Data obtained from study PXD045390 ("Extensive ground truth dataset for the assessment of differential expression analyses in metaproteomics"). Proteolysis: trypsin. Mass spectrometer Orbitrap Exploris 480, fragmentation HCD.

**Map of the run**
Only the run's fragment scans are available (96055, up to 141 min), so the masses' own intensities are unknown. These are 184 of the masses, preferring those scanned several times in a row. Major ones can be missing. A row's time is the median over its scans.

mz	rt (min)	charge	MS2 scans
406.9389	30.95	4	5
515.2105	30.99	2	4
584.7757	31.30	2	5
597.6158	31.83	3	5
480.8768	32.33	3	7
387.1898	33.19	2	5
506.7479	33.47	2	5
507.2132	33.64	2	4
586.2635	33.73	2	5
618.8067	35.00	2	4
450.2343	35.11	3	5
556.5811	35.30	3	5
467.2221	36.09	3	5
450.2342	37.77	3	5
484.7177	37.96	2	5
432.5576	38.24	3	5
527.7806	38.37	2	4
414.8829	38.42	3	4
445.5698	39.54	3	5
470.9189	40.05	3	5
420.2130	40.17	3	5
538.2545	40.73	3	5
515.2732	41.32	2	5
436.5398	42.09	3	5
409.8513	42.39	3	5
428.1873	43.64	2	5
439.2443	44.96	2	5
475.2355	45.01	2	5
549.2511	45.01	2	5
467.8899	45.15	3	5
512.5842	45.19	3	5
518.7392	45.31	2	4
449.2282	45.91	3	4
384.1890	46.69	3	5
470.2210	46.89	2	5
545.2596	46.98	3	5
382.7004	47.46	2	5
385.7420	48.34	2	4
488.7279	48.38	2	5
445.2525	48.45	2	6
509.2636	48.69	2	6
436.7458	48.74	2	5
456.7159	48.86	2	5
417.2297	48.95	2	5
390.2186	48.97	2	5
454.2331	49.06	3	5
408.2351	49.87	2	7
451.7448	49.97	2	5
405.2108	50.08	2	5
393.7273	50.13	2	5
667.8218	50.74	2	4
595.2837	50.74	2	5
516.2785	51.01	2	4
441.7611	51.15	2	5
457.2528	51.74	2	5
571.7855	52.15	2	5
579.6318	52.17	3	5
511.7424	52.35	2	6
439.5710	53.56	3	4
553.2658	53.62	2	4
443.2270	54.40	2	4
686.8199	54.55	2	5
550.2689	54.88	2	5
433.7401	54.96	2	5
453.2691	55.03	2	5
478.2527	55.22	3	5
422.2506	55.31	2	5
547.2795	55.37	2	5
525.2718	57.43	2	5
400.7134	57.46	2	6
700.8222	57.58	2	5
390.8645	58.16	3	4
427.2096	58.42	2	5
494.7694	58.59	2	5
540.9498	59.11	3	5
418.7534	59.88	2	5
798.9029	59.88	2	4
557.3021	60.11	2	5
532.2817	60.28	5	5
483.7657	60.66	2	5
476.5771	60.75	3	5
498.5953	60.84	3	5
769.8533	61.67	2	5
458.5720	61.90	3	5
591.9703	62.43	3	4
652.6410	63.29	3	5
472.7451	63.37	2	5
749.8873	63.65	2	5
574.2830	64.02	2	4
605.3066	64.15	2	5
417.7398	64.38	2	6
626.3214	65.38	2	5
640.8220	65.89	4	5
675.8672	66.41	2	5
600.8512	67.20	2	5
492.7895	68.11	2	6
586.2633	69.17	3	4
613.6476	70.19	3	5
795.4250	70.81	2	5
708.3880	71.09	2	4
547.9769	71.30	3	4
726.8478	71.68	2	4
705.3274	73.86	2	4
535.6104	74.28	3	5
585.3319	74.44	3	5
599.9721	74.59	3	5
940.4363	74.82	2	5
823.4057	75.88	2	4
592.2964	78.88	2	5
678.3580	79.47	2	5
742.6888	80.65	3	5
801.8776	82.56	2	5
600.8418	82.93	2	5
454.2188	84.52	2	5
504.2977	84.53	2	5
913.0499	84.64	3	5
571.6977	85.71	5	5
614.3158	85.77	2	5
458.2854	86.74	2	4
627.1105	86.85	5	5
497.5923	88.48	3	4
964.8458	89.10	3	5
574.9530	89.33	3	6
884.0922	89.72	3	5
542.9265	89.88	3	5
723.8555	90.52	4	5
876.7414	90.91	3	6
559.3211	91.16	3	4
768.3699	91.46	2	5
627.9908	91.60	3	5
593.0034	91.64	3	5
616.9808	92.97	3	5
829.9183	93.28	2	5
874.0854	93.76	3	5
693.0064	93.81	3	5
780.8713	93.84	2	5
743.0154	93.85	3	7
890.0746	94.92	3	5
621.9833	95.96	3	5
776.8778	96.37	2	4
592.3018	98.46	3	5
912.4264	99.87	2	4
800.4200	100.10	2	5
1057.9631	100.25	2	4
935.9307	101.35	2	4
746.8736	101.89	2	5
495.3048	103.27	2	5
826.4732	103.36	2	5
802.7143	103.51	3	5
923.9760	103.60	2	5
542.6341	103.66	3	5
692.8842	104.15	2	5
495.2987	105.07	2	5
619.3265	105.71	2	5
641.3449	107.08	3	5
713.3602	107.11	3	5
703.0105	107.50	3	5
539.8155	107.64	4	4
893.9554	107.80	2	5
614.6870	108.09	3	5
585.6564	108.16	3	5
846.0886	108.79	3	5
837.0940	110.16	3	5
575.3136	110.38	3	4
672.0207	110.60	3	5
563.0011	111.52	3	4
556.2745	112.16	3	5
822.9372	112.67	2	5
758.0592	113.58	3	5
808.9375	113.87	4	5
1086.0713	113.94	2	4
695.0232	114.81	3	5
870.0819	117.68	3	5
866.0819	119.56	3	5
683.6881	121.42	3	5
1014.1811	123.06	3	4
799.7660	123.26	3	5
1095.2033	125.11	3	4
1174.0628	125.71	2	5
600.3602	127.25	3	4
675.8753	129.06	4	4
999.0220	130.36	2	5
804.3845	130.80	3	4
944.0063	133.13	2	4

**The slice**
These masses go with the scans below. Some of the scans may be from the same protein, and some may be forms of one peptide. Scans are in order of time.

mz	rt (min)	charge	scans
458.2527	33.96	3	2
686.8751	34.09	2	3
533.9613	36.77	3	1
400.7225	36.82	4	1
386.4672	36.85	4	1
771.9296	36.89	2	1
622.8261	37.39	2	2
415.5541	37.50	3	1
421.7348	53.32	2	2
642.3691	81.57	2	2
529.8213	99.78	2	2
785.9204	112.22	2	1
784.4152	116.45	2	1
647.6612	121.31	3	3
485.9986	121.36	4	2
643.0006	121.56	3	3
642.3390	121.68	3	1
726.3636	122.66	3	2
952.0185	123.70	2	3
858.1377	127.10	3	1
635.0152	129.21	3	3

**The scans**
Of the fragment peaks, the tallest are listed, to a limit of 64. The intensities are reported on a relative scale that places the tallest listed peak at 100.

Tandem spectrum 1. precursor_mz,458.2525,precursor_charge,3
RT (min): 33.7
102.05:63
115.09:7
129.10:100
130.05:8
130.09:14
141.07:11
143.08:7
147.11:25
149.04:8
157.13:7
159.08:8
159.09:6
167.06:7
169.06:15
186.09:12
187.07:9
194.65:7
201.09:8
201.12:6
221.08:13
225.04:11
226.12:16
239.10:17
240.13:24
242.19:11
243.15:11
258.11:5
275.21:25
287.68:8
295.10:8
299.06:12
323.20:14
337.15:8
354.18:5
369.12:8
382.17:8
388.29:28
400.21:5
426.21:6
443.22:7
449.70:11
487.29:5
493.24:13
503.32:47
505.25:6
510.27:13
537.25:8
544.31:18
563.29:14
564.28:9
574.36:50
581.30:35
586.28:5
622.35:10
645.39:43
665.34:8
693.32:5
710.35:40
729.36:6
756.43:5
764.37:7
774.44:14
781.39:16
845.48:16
Fragment matches:
y1	147.11
y2	275.21
y3	388.29
y3++	194.65
y4	503.32
y5	574.36
y5++	287.68
y6	645.39
y6++	323.20
y7	774.44
y8	845.48
y10++	544.31
y12++	622.35
b2	187.07
y1-H2O	129.10
y1-NH3	130.09
y7-H2O	756.43
b2-H2O	169.06
b4-H2O	382.17
b5-H2O	510.27
b6-H2O	581.30
b7-H2O	710.35
b8-H2O	781.39
a1	102.05
a2	159.08
int AA-CO	115.09
int AA	143.08
int AE	201.09
int IK	242.19
int NK	243.15
int AAD	258.11
int NKAE	443.22
Shortlist:
1. EGVNKAEAADIKK, almost certain

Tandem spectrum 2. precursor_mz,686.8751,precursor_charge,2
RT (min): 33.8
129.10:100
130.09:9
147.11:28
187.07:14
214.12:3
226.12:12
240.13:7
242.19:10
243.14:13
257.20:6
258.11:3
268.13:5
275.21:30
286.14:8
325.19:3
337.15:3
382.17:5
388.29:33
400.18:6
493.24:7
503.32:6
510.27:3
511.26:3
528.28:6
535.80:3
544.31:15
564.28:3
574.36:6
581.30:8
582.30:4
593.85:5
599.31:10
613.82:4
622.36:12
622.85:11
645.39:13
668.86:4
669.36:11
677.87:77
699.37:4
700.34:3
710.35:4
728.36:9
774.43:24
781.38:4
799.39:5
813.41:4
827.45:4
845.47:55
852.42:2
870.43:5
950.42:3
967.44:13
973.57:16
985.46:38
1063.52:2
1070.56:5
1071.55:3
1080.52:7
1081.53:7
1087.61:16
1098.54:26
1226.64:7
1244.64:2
Same neutral mass as scan 1, in a different charge state and at about the same time. Recurring here: scan 1's y3, y4, y5, y6, y7, y8, y10++ and y12++.
Fragment matches:
y1	147.11
y2	275.21
y3	388.29
y4	503.32
y5	574.36
y6	645.39
y7	774.43
y8	845.47
y9	973.57
y10	1087.61
y10++	544.31
y11++	593.85
y12++	622.36
b2	187.07
b3	286.14
b4	400.18
b5	528.28
b6	599.31
b7	728.36
b8	799.39
b9	870.43
b10	985.46
b10++	493.24
b11	1098.54
b12	1226.64
b12++	613.82
y1-H2O	129.10
y1-NH3	130.09
y2-H2O	257.20
y10-NH3++	535.80
b3-H2O	268.13
b4-H2O	382.17
b5-H2O	510.27
b5-NH3	511.26
b6-H2O	581.30
b7-H2O	710.35
b8-H2O	781.38
b9-H2O	852.42
b10-H2O	967.44
b11-H2O	1080.52
prec-H2O++	677.87
int VN	214.12
int IK	242.19
int NK	243.14
int AAD	258.11
b11-H2O M+1	1081.53
Shortlist:
1. EGVNKAEAADIKK, almost certain

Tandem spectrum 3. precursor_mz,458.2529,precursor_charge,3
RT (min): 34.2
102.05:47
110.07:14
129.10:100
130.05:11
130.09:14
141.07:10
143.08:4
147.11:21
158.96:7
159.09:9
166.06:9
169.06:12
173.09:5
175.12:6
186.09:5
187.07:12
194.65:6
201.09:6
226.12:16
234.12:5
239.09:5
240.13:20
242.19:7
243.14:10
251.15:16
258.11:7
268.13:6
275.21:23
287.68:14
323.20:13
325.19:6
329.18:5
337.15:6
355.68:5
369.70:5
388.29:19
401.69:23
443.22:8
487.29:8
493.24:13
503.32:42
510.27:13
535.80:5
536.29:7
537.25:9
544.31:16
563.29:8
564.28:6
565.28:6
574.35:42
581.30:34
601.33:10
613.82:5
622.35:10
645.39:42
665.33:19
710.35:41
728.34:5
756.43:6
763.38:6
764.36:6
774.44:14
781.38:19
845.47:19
The same precursor as scan 1 and at about the same time. Recurring here: scan 1's y5, y5++, y6, y6++, y7, y8, y10++ and y12++.
Fragment matches:
y1	147.11
y2	275.21
y3	388.29
y3++	194.65
y4	503.32
y5	574.35
y5++	287.68
y6	645.39
y6++	323.20
y7	774.44
y8	845.47
y9++	487.29
y10++	544.31
y12++	622.35
b2	187.07
b12++	613.82
y1-H2O	129.10
y1-NH3	130.09
y7-H2O	756.43
y10-NH3++	535.80
b2-H2O	169.06
b3-H2O	268.13
b5-H2O	510.27
b6-H2O	581.30
b7-H2O	710.35
b7-H2O++	355.68
b8-H2O	781.38
a1	102.05
int AA	143.08
int AE-CO	173.09
int AE	201.09
int IK	242.19
int NK	243.14
int AAD	258.11
int KAE	329.18
int NKAE	443.22
Shortlist:
1. EGVNKAEAADIKK, almost certain

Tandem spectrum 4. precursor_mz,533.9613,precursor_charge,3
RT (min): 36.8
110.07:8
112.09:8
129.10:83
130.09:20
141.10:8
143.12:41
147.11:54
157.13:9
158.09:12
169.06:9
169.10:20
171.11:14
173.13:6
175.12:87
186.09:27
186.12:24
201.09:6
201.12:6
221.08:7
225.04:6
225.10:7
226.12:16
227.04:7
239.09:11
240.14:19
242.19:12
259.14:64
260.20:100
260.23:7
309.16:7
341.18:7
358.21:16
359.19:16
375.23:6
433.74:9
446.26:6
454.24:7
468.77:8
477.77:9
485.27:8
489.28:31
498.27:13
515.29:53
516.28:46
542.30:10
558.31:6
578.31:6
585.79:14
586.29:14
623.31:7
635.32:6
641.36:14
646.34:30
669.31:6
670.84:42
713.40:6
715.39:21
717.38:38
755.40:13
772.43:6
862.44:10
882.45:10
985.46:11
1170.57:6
Fragment matches:
y1	147.11
y2	260.20
y3	375.23
y4	446.26
y6	646.34
y7	717.38
y7++	359.19
y11++	558.31
y13++	715.39
b2	171.11
b4	485.27
b5	542.30
b6	641.36
b7	755.40
b9++	477.77
b13++	670.84
y1-H2O	129.10
y1-NH3	130.09
y2-H2O	242.19
b8-NH3++	433.74
b9-H2O++	468.77
a2	143.12
Shortlist:
1. AVK[+57.0215]EGVNKAEAADIK, more likely than not

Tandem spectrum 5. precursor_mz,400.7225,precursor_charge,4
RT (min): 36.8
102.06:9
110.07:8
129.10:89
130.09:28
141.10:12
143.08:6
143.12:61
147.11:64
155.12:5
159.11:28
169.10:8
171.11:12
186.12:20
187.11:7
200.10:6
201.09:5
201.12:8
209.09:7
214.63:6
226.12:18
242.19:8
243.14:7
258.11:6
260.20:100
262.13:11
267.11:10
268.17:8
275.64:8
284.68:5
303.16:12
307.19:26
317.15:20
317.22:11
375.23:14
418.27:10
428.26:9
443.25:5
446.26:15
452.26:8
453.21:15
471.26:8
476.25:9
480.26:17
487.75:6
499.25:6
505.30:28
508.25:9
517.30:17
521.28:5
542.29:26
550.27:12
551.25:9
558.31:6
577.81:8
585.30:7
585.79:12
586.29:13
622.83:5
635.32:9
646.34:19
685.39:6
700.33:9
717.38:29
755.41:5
Fragment matches:
y1	147.11
y2	260.20
y3	375.23
y4	446.26
y5	517.30
y6	646.34
y7	717.38
y9++	480.26
y11++	558.31
y12++	622.83
b2	171.11
b5	542.29
b7	755.41
b11++	577.81
y1-H2O	129.10
y1-NH3	130.09
y2-H2O	242.19
y9-H2O++	471.26
a2	143.12
int AA	143.08
int AE	201.09
int NK	243.14
int AAD	258.11
imm. E	102.06
Shortlist:
1. AVK[+57.0215]EGVNKAEAADIK, more likely than not

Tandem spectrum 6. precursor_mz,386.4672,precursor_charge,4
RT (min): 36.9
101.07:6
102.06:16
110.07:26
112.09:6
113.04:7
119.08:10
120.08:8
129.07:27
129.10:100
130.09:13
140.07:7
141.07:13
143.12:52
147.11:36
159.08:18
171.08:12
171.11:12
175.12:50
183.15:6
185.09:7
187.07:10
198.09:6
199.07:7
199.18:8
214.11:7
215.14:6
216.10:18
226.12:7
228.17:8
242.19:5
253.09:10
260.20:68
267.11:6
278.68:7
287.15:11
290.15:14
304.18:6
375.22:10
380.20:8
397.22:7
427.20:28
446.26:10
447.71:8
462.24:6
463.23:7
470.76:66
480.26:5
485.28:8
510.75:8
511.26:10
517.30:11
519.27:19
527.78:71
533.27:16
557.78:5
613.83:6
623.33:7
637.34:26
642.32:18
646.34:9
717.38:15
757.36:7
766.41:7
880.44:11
Fragment matches:
y1	147.11
y2	260.20
y3	375.22
y4	446.26
y5	517.30
y6	646.34
y7	717.38
y9++	480.26
b2	171.11
b5	485.28
y1-H2O	129.10
y1-NH3	130.09
y2-H2O	242.19
y12-H2O++	613.83
a2	143.12
imm. E	102.06
Shortlist:
1. AVKEGVNKAEAADIK, almost certain

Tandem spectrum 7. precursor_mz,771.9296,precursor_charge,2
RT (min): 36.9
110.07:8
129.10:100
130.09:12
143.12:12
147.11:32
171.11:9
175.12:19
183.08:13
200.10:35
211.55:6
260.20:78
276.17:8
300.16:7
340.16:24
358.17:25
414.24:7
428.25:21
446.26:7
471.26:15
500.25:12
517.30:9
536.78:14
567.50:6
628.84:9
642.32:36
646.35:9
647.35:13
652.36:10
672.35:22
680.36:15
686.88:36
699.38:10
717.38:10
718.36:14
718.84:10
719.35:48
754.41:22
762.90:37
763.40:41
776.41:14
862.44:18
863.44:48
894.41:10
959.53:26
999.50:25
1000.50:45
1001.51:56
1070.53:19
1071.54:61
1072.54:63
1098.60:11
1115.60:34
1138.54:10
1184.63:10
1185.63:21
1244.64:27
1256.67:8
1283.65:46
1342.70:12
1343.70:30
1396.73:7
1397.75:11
Same neutral mass as scan 6, at another charge and at about the same time. Recurring here: scan 6's b2, y1, y2, y4, y5, y6 and y7.
Fragment matches:
y1	147.11
y2	260.20
y4	446.26
y5	517.30
y6	646.35
y7	717.38
y9	959.53
y11	1115.60
y12	1244.64
y13++	686.88
b2	171.11
b4	428.25
b13	1283.65
b13++	642.32
b14	1396.73
y1-H2O	129.10
y1-NH3	130.09
y7-H2O	699.38
y8-H2O++	414.24
y9-H2O++	471.26
y11-NH3	1098.60
a2	143.12
int ADI	300.16
Shortlist:
1. AVKEGVNKAEAADIK, almost certain
Likely co-fragmented peptide: AQSAIAHSQSGINTR (2+), giving y1 175.12, b2 200.10, y2 276.17, b4 358.17, y8 862.44, y9 999.50, y10 1070.53

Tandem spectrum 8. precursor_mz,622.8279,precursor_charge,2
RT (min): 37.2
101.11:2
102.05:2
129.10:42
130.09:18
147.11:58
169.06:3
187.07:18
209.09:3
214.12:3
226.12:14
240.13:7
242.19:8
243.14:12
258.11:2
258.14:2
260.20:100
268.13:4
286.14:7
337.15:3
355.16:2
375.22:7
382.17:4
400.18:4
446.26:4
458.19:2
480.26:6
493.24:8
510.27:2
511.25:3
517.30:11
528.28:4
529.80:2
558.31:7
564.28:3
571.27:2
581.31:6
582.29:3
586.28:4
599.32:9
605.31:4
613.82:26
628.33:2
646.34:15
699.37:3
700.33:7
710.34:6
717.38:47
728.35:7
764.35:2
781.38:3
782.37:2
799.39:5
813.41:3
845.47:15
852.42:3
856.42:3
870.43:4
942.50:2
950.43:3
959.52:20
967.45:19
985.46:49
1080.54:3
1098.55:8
Against scan 2, this peptide measures about 128.09 Da lighter. The peaks in common include scan 2's b6, b7, b8, b9, b10, b10++, b11 and y1. Shifted by that mass: that scan's y3 to 260.20 (y2 here), y4 to 375.22 (y3 here), y5 to 446.26 (y4 here), y6 to 517.30 (y5 here), y7 to 646.34 (y6 here).
Fragment matches:
y1	147.11
y2	260.20
y3	375.22
y4	446.26
y5	517.30
y6	646.34
y7	717.38
y8	845.47
y9	959.52
y9++	480.26
y10++	529.80
y11++	558.31
b2	187.07
b3	286.14
b4	400.18
b5	528.28
b6	599.32
b7	728.35
b8	799.39
b9	870.43
b10	985.46
b10++	493.24
b11	1098.55
y1-H2O	129.10
y1-NH3	130.09
y2-H2O	242.19
y6-H2O	628.33
y7-H2O	699.37
y9-NH3	942.50
b2-H2O	169.06
b3-H2O	268.13
b4-H2O	382.17
b5-H2O	510.27
b5-NH3	511.25
b6-H2O	581.31
b6-NH3	582.29
b7-H2O	710.34
b8-H2O	781.38
b8-NH3	782.37
b9-H2O	852.42
b10-H2O	967.45
b11-H2O	1080.54
a1	102.05
a3	258.14
prec-H2O++	613.82
int VN	214.12
int NK	243.14
imm. K	101.11
Shortlist:
1. EGVNKAEAADIK, almost certain

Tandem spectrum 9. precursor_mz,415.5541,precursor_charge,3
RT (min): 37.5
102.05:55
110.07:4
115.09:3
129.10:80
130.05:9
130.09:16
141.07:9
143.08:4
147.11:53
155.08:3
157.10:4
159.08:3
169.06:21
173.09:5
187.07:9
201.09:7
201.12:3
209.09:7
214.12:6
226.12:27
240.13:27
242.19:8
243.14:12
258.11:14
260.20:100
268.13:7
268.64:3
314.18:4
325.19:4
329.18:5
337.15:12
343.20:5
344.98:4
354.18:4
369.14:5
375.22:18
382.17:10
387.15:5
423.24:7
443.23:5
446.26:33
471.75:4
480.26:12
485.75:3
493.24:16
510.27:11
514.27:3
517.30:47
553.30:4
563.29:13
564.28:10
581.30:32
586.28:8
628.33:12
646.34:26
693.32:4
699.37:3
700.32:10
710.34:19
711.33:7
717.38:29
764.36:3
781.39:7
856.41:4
Same neutral mass as scan 8, at another charge and at about the same time. Recurring here: scan 8's y1, y2, y3, y4, y5, y6, y7 and y9++.
Fragment matches:
y1	147.11
y2	260.20
y3	375.22
y4	446.26
y5	517.30
y6	646.34
y7	717.38
y8++	423.24
y9++	480.26
b2	187.07
y1-H2O	129.10
y1-NH3	130.09
y2-H2O	242.19
y6-H2O	628.33
y7-H2O	699.37
y9-NH3++	471.75
b2-H2O	169.06
b3-H2O	268.13
b4-H2O	382.17
b5-H2O	510.27
b6-H2O	581.30
b7-H2O	710.34
b7-NH3	711.33
b8-H2O	781.39
a1	102.05
a2	159.08
int AA-CO	115.09
int AA	143.08
int GV	157.10
int AE-CO	173.09
int AE	201.09
int VN	214.12
int NK	243.14
int AAD	258.11
int NKA	314.18
int KAE	329.18
int EAAD	387.15
int NKAE	443.23
Shortlist:
1. EGVNKAEAADIK, almost certain

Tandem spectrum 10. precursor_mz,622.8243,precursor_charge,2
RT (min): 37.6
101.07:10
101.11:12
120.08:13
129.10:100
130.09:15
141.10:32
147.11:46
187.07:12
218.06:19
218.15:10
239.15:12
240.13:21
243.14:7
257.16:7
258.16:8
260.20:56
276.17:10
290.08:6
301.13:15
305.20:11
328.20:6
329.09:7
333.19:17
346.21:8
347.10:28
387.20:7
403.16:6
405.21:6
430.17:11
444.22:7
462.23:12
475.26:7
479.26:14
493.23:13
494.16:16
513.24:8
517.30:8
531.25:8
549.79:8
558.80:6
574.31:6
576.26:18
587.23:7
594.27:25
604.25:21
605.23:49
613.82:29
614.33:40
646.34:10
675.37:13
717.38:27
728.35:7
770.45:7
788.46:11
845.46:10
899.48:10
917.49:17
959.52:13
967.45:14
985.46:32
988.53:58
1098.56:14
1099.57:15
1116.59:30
The same neutral mass as scan 9, at another charge and at about the same time. Recurring here: that scan's b2, y1, y2, y5, y6 and y7.
Fragment matches:
y1	147.11
y2	260.20
y5	517.30
y6	646.34
y7	717.38
y9	959.52
b2	187.07
b7	728.35
b10	985.46
y1-H2O	129.10
y1-NH3	130.09
y11-NH3++	549.79
b10-H2O	967.45
prec-H2O++	613.82
imm. K	101.11
prec-H2O++ M+1	614.33
Shortlist:
1. EGVNKAEAADIK, almost certain
Likely co-fragmented peptide: KQAELTVEQAK (2+), giving y2 218.15, b2 257.16, b3 328.20, y3 346.21, y6 675.37, b8 899.48, y8 917.49, y9 988.53, y10 1116.59

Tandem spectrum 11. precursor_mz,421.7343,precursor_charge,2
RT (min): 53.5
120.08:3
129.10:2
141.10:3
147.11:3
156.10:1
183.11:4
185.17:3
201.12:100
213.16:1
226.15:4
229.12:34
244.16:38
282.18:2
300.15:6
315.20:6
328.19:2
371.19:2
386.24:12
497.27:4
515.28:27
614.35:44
Fragment matches:
y1	147.11
y2	244.16
y3	315.20
y4	386.24
y5	515.28
y6	614.35
b2	229.12
b3	328.19
y1-H2O	129.10
y2-H2O	226.15
y5-H2O	497.27
a2	201.12
int LV-CO	185.17
int LV	213.16
int VEA	300.15
int VEAA	371.19
Shortlist:
1. DLVEAAPK, almost certain

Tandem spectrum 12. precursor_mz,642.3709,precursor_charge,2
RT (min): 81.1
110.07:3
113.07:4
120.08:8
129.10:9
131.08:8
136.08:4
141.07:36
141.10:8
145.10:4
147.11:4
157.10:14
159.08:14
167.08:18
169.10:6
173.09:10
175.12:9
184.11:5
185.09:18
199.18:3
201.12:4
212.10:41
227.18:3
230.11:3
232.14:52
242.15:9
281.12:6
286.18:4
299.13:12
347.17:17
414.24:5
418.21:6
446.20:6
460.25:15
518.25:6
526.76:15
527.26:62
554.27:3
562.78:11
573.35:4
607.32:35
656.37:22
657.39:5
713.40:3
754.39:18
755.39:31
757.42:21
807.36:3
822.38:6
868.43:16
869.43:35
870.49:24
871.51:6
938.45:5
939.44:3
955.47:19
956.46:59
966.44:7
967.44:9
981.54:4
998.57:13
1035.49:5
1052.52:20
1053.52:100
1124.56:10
Fragment matches:
y1	175.12
y6	656.37
y7	757.42
y8	870.49
y9	998.57
b2	173.09
b3	286.18
b4	414.24
y9-NH3	981.54
a2	145.10
Shortlist:
1. TAIQLTPEAAIR, highly likely

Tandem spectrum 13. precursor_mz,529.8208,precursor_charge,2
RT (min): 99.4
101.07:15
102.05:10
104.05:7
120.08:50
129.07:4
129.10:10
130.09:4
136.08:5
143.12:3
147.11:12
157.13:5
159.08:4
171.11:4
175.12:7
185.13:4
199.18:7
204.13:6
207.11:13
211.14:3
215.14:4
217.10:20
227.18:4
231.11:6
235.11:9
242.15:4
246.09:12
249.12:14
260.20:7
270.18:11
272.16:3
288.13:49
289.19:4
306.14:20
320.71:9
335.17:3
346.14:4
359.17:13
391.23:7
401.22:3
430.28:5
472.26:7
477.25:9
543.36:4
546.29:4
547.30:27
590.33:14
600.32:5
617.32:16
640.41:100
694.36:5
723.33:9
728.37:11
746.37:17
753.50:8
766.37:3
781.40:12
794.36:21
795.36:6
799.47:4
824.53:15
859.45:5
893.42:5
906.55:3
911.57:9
Fragment matches:
y1	175.12
y4	430.28
y5	543.36
y6	640.41
y6++	320.71
y7	753.50
y8	824.53
y9	911.57
b2	235.11
b3	306.14
b2-H2O	217.10
b3-H2O	288.13
b4-H2O	401.22
a2	207.11
int AL-CO	157.13
int SA	159.08
int AL	185.13
int LP	211.14
imm. F	120.08
Shortlist:
1. FSALPLVVGR, almost certain
Likely co-fragmented peptide: MNIIQQLEAEQAAK (3+), giving y1 147.11, b2 246.09, y3 289.19, b3 359.17, b4 472.26, y5 546.29, b5 600.32, y6 617.32, y7 746.37, y8 859.45

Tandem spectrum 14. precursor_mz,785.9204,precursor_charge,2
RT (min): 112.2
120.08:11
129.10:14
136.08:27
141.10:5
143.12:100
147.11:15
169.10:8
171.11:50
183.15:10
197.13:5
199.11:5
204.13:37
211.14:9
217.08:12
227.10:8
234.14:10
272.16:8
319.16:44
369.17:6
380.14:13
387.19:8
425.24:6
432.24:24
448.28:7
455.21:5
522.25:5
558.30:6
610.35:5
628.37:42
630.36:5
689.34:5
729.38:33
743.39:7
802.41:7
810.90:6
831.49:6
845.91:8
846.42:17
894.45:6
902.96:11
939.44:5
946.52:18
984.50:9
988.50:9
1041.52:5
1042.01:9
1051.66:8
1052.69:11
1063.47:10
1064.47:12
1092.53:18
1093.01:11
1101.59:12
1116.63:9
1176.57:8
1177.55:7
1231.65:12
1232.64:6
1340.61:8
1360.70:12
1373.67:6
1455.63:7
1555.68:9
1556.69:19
Fragment matches:
y1	147.11
y2	234.14
y4	448.28
y8	831.49
y9	946.52
y11	1116.63
y12	1231.65
y13	1360.70
y14++	729.38
b2	211.14
b4	455.21
b9	939.44
y1-H2O	129.10
a2	183.15
Shortlist:
1. LPEDGIDQALATLSK, almost certain

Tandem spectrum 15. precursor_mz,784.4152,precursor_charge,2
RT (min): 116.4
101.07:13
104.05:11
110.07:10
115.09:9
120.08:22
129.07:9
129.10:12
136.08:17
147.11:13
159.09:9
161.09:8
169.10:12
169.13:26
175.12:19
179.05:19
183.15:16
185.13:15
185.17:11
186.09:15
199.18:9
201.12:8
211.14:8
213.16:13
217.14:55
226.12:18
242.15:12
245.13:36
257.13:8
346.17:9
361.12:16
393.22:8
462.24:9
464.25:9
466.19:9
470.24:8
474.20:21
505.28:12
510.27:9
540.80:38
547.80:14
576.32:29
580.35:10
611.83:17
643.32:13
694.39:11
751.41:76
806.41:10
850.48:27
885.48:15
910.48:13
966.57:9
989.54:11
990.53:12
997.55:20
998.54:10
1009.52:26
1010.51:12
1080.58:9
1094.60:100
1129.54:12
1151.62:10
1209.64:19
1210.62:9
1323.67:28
Fragment matches:
y2	161.09
y5	346.17
b7	643.32
b10	910.48
b12	1080.58
b13	1151.62
y4-H2O	257.13
imm. W	159.09
Shortlist:
1. WGVSAAAPVAVAAAAGGAA, highly likely

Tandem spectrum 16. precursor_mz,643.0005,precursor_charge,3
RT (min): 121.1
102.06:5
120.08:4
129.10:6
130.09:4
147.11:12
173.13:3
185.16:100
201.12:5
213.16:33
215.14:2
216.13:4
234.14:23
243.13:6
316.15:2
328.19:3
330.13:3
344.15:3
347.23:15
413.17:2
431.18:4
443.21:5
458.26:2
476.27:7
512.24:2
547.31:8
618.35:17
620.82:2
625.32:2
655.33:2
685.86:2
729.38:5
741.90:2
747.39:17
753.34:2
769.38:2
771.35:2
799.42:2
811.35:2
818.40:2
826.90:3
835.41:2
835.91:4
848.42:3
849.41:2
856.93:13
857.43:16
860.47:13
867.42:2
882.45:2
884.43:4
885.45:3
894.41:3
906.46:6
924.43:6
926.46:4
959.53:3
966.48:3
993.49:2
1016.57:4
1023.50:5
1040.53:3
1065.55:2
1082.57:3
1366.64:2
Fragment matches:
y1	147.11
y2	234.14
y3	347.23
y4	476.27
y5	547.31
y6	618.35
y7	771.35
y8	884.43
b2	213.16
b3	328.19
b4	443.21
y1-H2O	129.10
y1-NH3	130.09
y2-H2O	216.13
y4-H2O	458.26
y7-H2O	753.34
y9-NH3	966.48
b6-H2O	625.32
a2	185.16
int LS-CO	173.13
int LS	201.12
int LT	215.14
int EL	243.13
int DLS	316.15
int VDD	330.13
int DDL	344.15
int DDLS	431.18
imm. E	102.06
Shortlist:
1. IVDDLSSLTVLEAAELSK and an aluminium ion in place of three protons (+23.958 Da), position not fixed by the fragments, highly likely

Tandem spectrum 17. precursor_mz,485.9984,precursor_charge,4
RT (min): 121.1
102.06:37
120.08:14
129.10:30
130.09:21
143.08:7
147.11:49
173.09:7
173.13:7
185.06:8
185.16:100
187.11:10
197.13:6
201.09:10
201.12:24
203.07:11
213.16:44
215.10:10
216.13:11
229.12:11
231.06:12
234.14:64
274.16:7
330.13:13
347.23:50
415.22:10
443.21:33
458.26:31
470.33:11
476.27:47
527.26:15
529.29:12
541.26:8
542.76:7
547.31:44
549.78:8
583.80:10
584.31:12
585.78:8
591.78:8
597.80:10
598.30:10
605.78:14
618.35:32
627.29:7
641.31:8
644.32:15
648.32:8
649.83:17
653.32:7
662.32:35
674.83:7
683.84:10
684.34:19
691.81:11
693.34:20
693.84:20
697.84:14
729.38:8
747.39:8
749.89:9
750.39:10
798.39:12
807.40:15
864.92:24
Relative to scan 16, the neutral mass is about 13.98 Da heavier. The peaks in common include scan 16's b2, b4, y1, y2, y3, y4, y5 and y6.
Fragment matches:
y1	147.11
y2	234.14
y3	347.23
y4	476.27
y5	547.31
y5++	274.16
y6	618.35
y10++	549.78
y12++	649.83
y13++	693.34
y14++	749.89
y15++	807.40
y16++	864.92
b2	213.16
b4	443.21
y1-H2O	129.10
y1-NH3	130.09
y2-H2O	216.13
y4-H2O	458.26
y5-H2O	529.29
y10-NH3++	541.26
y11-NH3++	597.80
y12-NH3++	641.31
y13-H2O++	684.34
y15-H2O++	798.39
a2	185.16
a4	415.22
int AA	143.08
int AE-CO	173.09
int LS-CO	173.13
int VD-CO	187.11
int AE	201.09
int LS	201.12
int DD-CO	203.07
int VD	215.10
int DL	229.12
int DD	231.06
int VDD	330.13
imm. E	102.06
y11-NH3++ M+1	598.30
y13++ M+1	693.84
y14++ M+1	750.39
Shortlist:
1. IVDDLSSLTVLEAAELSK + a calcium ion in place of two protons (+37.947 Da) (site open), highly likely

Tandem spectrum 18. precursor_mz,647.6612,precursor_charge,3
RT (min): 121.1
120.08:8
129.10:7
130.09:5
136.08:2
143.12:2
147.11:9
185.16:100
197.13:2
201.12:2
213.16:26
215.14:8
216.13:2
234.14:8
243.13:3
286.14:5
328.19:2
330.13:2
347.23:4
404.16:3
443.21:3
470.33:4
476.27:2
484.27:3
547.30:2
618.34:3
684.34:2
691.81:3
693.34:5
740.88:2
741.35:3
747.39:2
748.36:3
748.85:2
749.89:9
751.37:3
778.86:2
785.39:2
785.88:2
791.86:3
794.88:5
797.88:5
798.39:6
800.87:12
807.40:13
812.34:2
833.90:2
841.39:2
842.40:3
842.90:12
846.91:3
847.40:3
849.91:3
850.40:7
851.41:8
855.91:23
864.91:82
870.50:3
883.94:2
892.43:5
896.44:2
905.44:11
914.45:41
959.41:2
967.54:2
Same neutral mass as scan 17, in a different charge state and at about the same time. Shared peaks include scan 17's y3, y4, y5, y6, y13++, y14++, y15++ and y16++.
Fragment matches:
y1	147.11
y2	234.14
y3	347.23
y4	476.27
y5	547.30
y6	618.34
y13++	693.34
y14++	749.89
y15++	807.40
y16++	864.91
y17++	914.45
b2	213.16
b3	328.19
b4	443.21
y1-H2O	129.10
y1-NH3	130.09
y2-H2O	216.13
y13-H2O++	684.34
y14-H2O++	740.88
y15-H2O++	798.39
y16-H2O++	855.91
y17-H2O++	905.44
a2	185.16
int LT-H2O	197.13
int LS	201.12
int LT	215.14
int EL	243.13
int VDD	330.13
Shortlist:
1. IVDDLSSLTVLEAAELSK, carrying a calcium ion in place of two protons (+37.947 Da) at an undetermined site, highly likely

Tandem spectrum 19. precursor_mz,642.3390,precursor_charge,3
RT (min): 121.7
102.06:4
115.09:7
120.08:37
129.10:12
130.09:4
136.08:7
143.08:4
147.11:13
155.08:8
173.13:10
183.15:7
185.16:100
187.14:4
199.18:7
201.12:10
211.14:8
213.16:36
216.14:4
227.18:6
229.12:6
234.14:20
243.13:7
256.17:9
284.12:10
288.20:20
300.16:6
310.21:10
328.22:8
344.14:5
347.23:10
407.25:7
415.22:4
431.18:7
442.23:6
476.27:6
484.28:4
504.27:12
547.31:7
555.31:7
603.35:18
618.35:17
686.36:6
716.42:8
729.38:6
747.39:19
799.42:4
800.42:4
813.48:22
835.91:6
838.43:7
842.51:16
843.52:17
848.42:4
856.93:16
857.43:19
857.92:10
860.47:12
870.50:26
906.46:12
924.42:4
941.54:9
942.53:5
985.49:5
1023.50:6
Compared with scan 16, the neutral mass is about 1.98 Da lighter. Shared peaks include scan 16's b2, y1, y2, y3, y4, y5 and y6.
Fragment matches:
y1	147.11
y2	234.14
y3	347.23
y4	476.27
y5	547.31
y6	618.35
y7	747.39
y8	860.47
y15++	799.42
y16++	856.93
y17++	906.46
b2	213.16
y1-H2O	129.10
y1-NH3	130.09
y2-H2O	216.14
y7-H2O	729.38
y9-H2O	941.54
y16-NH3++	848.42
a2	185.16
int AA-CO	115.09
int AA	143.08
int LS-CO	173.13
int LS	201.12
int LE	243.13
imm. E	102.06
y16++ M+1	857.43
Shortlist:
1. IVDDLSSLTVLEAAELSK, carrying a sodium ion in place of a proton (+21.982 Da) at an undetermined site, highly likely

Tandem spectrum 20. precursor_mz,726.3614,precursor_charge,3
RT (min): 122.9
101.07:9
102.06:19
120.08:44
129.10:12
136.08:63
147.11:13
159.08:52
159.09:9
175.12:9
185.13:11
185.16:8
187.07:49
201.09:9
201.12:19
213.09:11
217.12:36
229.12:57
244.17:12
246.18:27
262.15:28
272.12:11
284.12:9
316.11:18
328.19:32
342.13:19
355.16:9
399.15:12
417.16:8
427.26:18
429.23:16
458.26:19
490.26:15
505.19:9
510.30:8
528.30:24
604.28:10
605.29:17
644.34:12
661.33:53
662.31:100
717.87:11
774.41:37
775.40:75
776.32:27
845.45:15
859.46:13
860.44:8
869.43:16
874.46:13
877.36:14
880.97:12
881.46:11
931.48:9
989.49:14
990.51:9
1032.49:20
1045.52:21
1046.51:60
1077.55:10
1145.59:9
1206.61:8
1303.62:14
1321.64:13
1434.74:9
Fragment matches:
y1	147.11
y2	246.18
y4	458.26
y5	644.34
y7	859.46
y10	1206.61
y11	1321.64
y11++	661.33
y12	1434.74
y12++	717.87
y13++	774.41
y15++	845.45
y16++	880.97
y17++	931.48
b2	187.07
b3	316.11
b4	417.16
y1-H2O	129.10
b4-H2O	399.15
a2	159.08
imm. E	102.06
imm. F	120.08
imm. W	159.09
Shortlist:
1. DAETAAALLDEAFSKWPDVK, almost certain

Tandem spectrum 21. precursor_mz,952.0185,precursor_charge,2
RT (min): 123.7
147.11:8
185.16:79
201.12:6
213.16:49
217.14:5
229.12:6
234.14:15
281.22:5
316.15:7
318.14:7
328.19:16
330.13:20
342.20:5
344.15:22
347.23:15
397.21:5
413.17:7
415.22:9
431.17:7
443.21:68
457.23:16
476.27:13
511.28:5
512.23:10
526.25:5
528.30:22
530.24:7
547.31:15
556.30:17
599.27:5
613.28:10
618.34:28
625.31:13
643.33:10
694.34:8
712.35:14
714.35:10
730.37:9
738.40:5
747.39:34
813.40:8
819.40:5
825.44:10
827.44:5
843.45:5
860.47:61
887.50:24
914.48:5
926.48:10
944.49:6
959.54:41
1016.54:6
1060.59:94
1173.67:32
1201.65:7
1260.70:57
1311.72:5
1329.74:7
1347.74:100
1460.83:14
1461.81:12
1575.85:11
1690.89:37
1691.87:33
Relative to scan 19, the neutral mass is about 21.97 Da lighter. The peaks in common include that scan's y1, y2, y3, y4, y5, y6, y7 and y8.
Fragment matches:
y1	147.11
y2	234.14
y3	347.23
y4	476.27
y5	547.31
y6	618.34
y7	747.39
y8	860.47
y9	959.54
y10	1060.59
y11	1173.67
y12	1260.70
y13	1347.74
y14	1460.83
y15	1575.85
y16	1690.89
b2	213.16
b3	328.19
b4	443.21
b5	556.30
b6	643.33
b8	843.45
b9	944.49
b6-H2O	625.31
b7-H2O	712.35
b8-H2O	825.44
b9-H2O	926.48
a2	185.16
a4	415.22
a5	528.30
int LS	201.12
int DL	229.12
int DLS	316.15
int VDD	330.13
int VLE	342.20
int DDL	344.15
Shortlist:
1. IVDDLSSLTVLEAAELSK, almost certain

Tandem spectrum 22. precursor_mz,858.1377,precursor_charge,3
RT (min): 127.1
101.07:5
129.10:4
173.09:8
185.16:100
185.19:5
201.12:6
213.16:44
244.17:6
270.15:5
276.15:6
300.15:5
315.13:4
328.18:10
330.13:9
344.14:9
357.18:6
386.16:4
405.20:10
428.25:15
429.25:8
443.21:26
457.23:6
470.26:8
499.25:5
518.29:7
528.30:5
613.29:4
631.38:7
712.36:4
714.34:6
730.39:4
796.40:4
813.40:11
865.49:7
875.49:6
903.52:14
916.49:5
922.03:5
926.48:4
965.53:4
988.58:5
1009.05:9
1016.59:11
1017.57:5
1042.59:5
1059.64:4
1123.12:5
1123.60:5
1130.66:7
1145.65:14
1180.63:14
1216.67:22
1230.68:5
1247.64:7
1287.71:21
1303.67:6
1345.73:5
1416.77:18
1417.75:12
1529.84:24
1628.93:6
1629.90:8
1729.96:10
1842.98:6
Relative to scan 21, this peptide measures about 669.37 Da heavier. Shared peaks include scan 21's b2, b3 and b4. Shifted by that mass: that scan's y2 to 903.52 (y7 here), y3 to 1016.59 (y8 here), y4 to 1145.65 (y9 here), y5 to 1216.67 (y10 here), y6 to 1287.71 (y11 here).
Fragment matches:
y2	276.15
y3	405.20
y4	518.29
y5	631.38
y7	903.52
y8	1016.59
y9	1145.65
y10	1216.67
y11	1287.71
y12	1416.77
y13	1529.84
y14	1628.93
y15	1729.96
y15++	865.49
y16++	922.03
y17++	965.53
y18++	1009.05
y20++	1123.12
y21++	1180.63
b2	213.16
b3	328.18
b4	443.21
y1-H2O	129.10
b7-H2O	712.36
b9-H2O	926.48
a2	185.16
int LS	201.12
int VDD	330.13
int DDL	344.14
Shortlist:
1. IVDDLSSLTVLEAAELSK[+57.0215]LLEEK, more likely than not

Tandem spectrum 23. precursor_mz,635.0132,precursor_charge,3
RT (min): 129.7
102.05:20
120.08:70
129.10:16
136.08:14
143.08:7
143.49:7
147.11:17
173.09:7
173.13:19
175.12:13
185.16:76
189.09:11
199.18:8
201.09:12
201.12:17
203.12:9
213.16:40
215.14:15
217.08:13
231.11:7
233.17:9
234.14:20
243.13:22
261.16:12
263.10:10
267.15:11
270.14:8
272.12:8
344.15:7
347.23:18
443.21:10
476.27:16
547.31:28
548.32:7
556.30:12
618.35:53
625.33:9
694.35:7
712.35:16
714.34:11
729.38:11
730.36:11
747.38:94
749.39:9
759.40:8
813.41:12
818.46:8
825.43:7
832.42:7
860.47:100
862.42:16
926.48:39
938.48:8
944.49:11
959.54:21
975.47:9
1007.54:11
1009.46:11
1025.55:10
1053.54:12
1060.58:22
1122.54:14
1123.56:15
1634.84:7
Same neutral mass as scan 21, at another charge, but 6 min later. Shared peaks include that scan's y3, y4, y5, y6, y7, y8, y9 and y10.
Fragment matches:
y1	147.11
y2	234.14
y3	347.23
y4	476.27
y5	547.31
y6	618.35
y7	747.38
y8	860.47
y9	959.54
y10	1060.58
b2	213.16
b4	443.21
b5	556.30
b7	730.36
b9	944.49
y1-H2O	129.10
y7-H2O	729.38
b7-H2O	712.35
b8-H2O	825.43
b9-H2O	926.48
b10-H2O	1025.55
a2	185.16
int AA	143.08
int EA-CO	173.09
int LS-CO	173.13
int EA	201.09
int LS	201.12
int LT	215.14
int LE	243.13
int EAA	272.12
int DDL	344.15
imm. E	102.05
Shortlist:
1. IVDDLSSLTVLEAAELSK, almost certain

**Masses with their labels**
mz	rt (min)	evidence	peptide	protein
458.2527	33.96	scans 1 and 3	EGVNKAEAADIKK	rplL
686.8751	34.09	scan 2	EGVNKAEAADIKK	rplL
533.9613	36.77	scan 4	AVK[+57.0215]EGVNKAEAADIK (uncertain)	rplL, if the peptide is right
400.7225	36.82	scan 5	AVK[+57.0215]EGVNKAEAADIK (uncertain)	rplL, if the peptide is right
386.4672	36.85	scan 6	AVKEGVNKAEAADIK	rplL
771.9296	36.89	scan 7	AVKEGVNKAEAADIK	rplL
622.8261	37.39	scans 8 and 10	EGVNKAEAADIK	rplL
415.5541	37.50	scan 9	EGVNKAEAADIK	rplL
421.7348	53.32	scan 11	DLVEAAPK	rplL
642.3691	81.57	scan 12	TAIQLTPEAAIR	ftsQ
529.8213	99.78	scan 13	FSALPLVVGR	ftsQ
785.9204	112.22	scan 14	LPEDGIDQALATLSK	ftsQ
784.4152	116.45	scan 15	WGVSAAAPVAVAAAAGGAA	rplL
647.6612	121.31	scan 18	IVDDLSSLTVLEAAELSK + a calcium ion in place of two protons (+37.947 Da) (site open)	rplL
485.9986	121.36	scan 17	IVDDLSSLTVLEAAELSK with a calcium ion in place of two protons (+37.947 Da) (unlocalised)	rplL
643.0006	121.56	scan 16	IVDDLSSLTVLEAAELSK, carrying an aluminium ion in place of three protons (+23.958 Da) at an undetermined site	rplL
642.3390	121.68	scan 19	IVDDLSSLTVLEAAELSK plus a sodium ion in place of a proton (+21.982 Da), site not determined	rplL
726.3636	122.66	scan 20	DAETAAALLDEAFSKWPDVK	ftsQ
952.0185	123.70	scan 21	IVDDLSSLTVLEAAELSK	rplL
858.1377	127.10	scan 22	IVDDLSSLTVLEAAELSK[+57.0215]LLEEK (uncertain)	rplL, if the peptide is right
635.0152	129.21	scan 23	IVDDLSSLTVLEAAELSK	rplL

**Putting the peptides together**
- Scans 1, 2, 3, 6, 7, 8, 9, 10, 11, 15, 16, 17, 18, 19, 21 and 23: 6 peptides of Large ribosomal subunit protein bL12 (rplL, Q1MIF0, Rhizobium johnstonii). These scans cover residues 7-24, 30-48 and 90-113 of its 125 residues. Scans 4, 5 and 22 may belong here too.
- Scans 12, 13, 14 and 20: 4 peptides of Cell division protein FtsQ (ftsQ, Q1ME40, Rhizobium johnstonii). These scans cover residues 185-214, 240-254 and 277-288 of its 307 residues.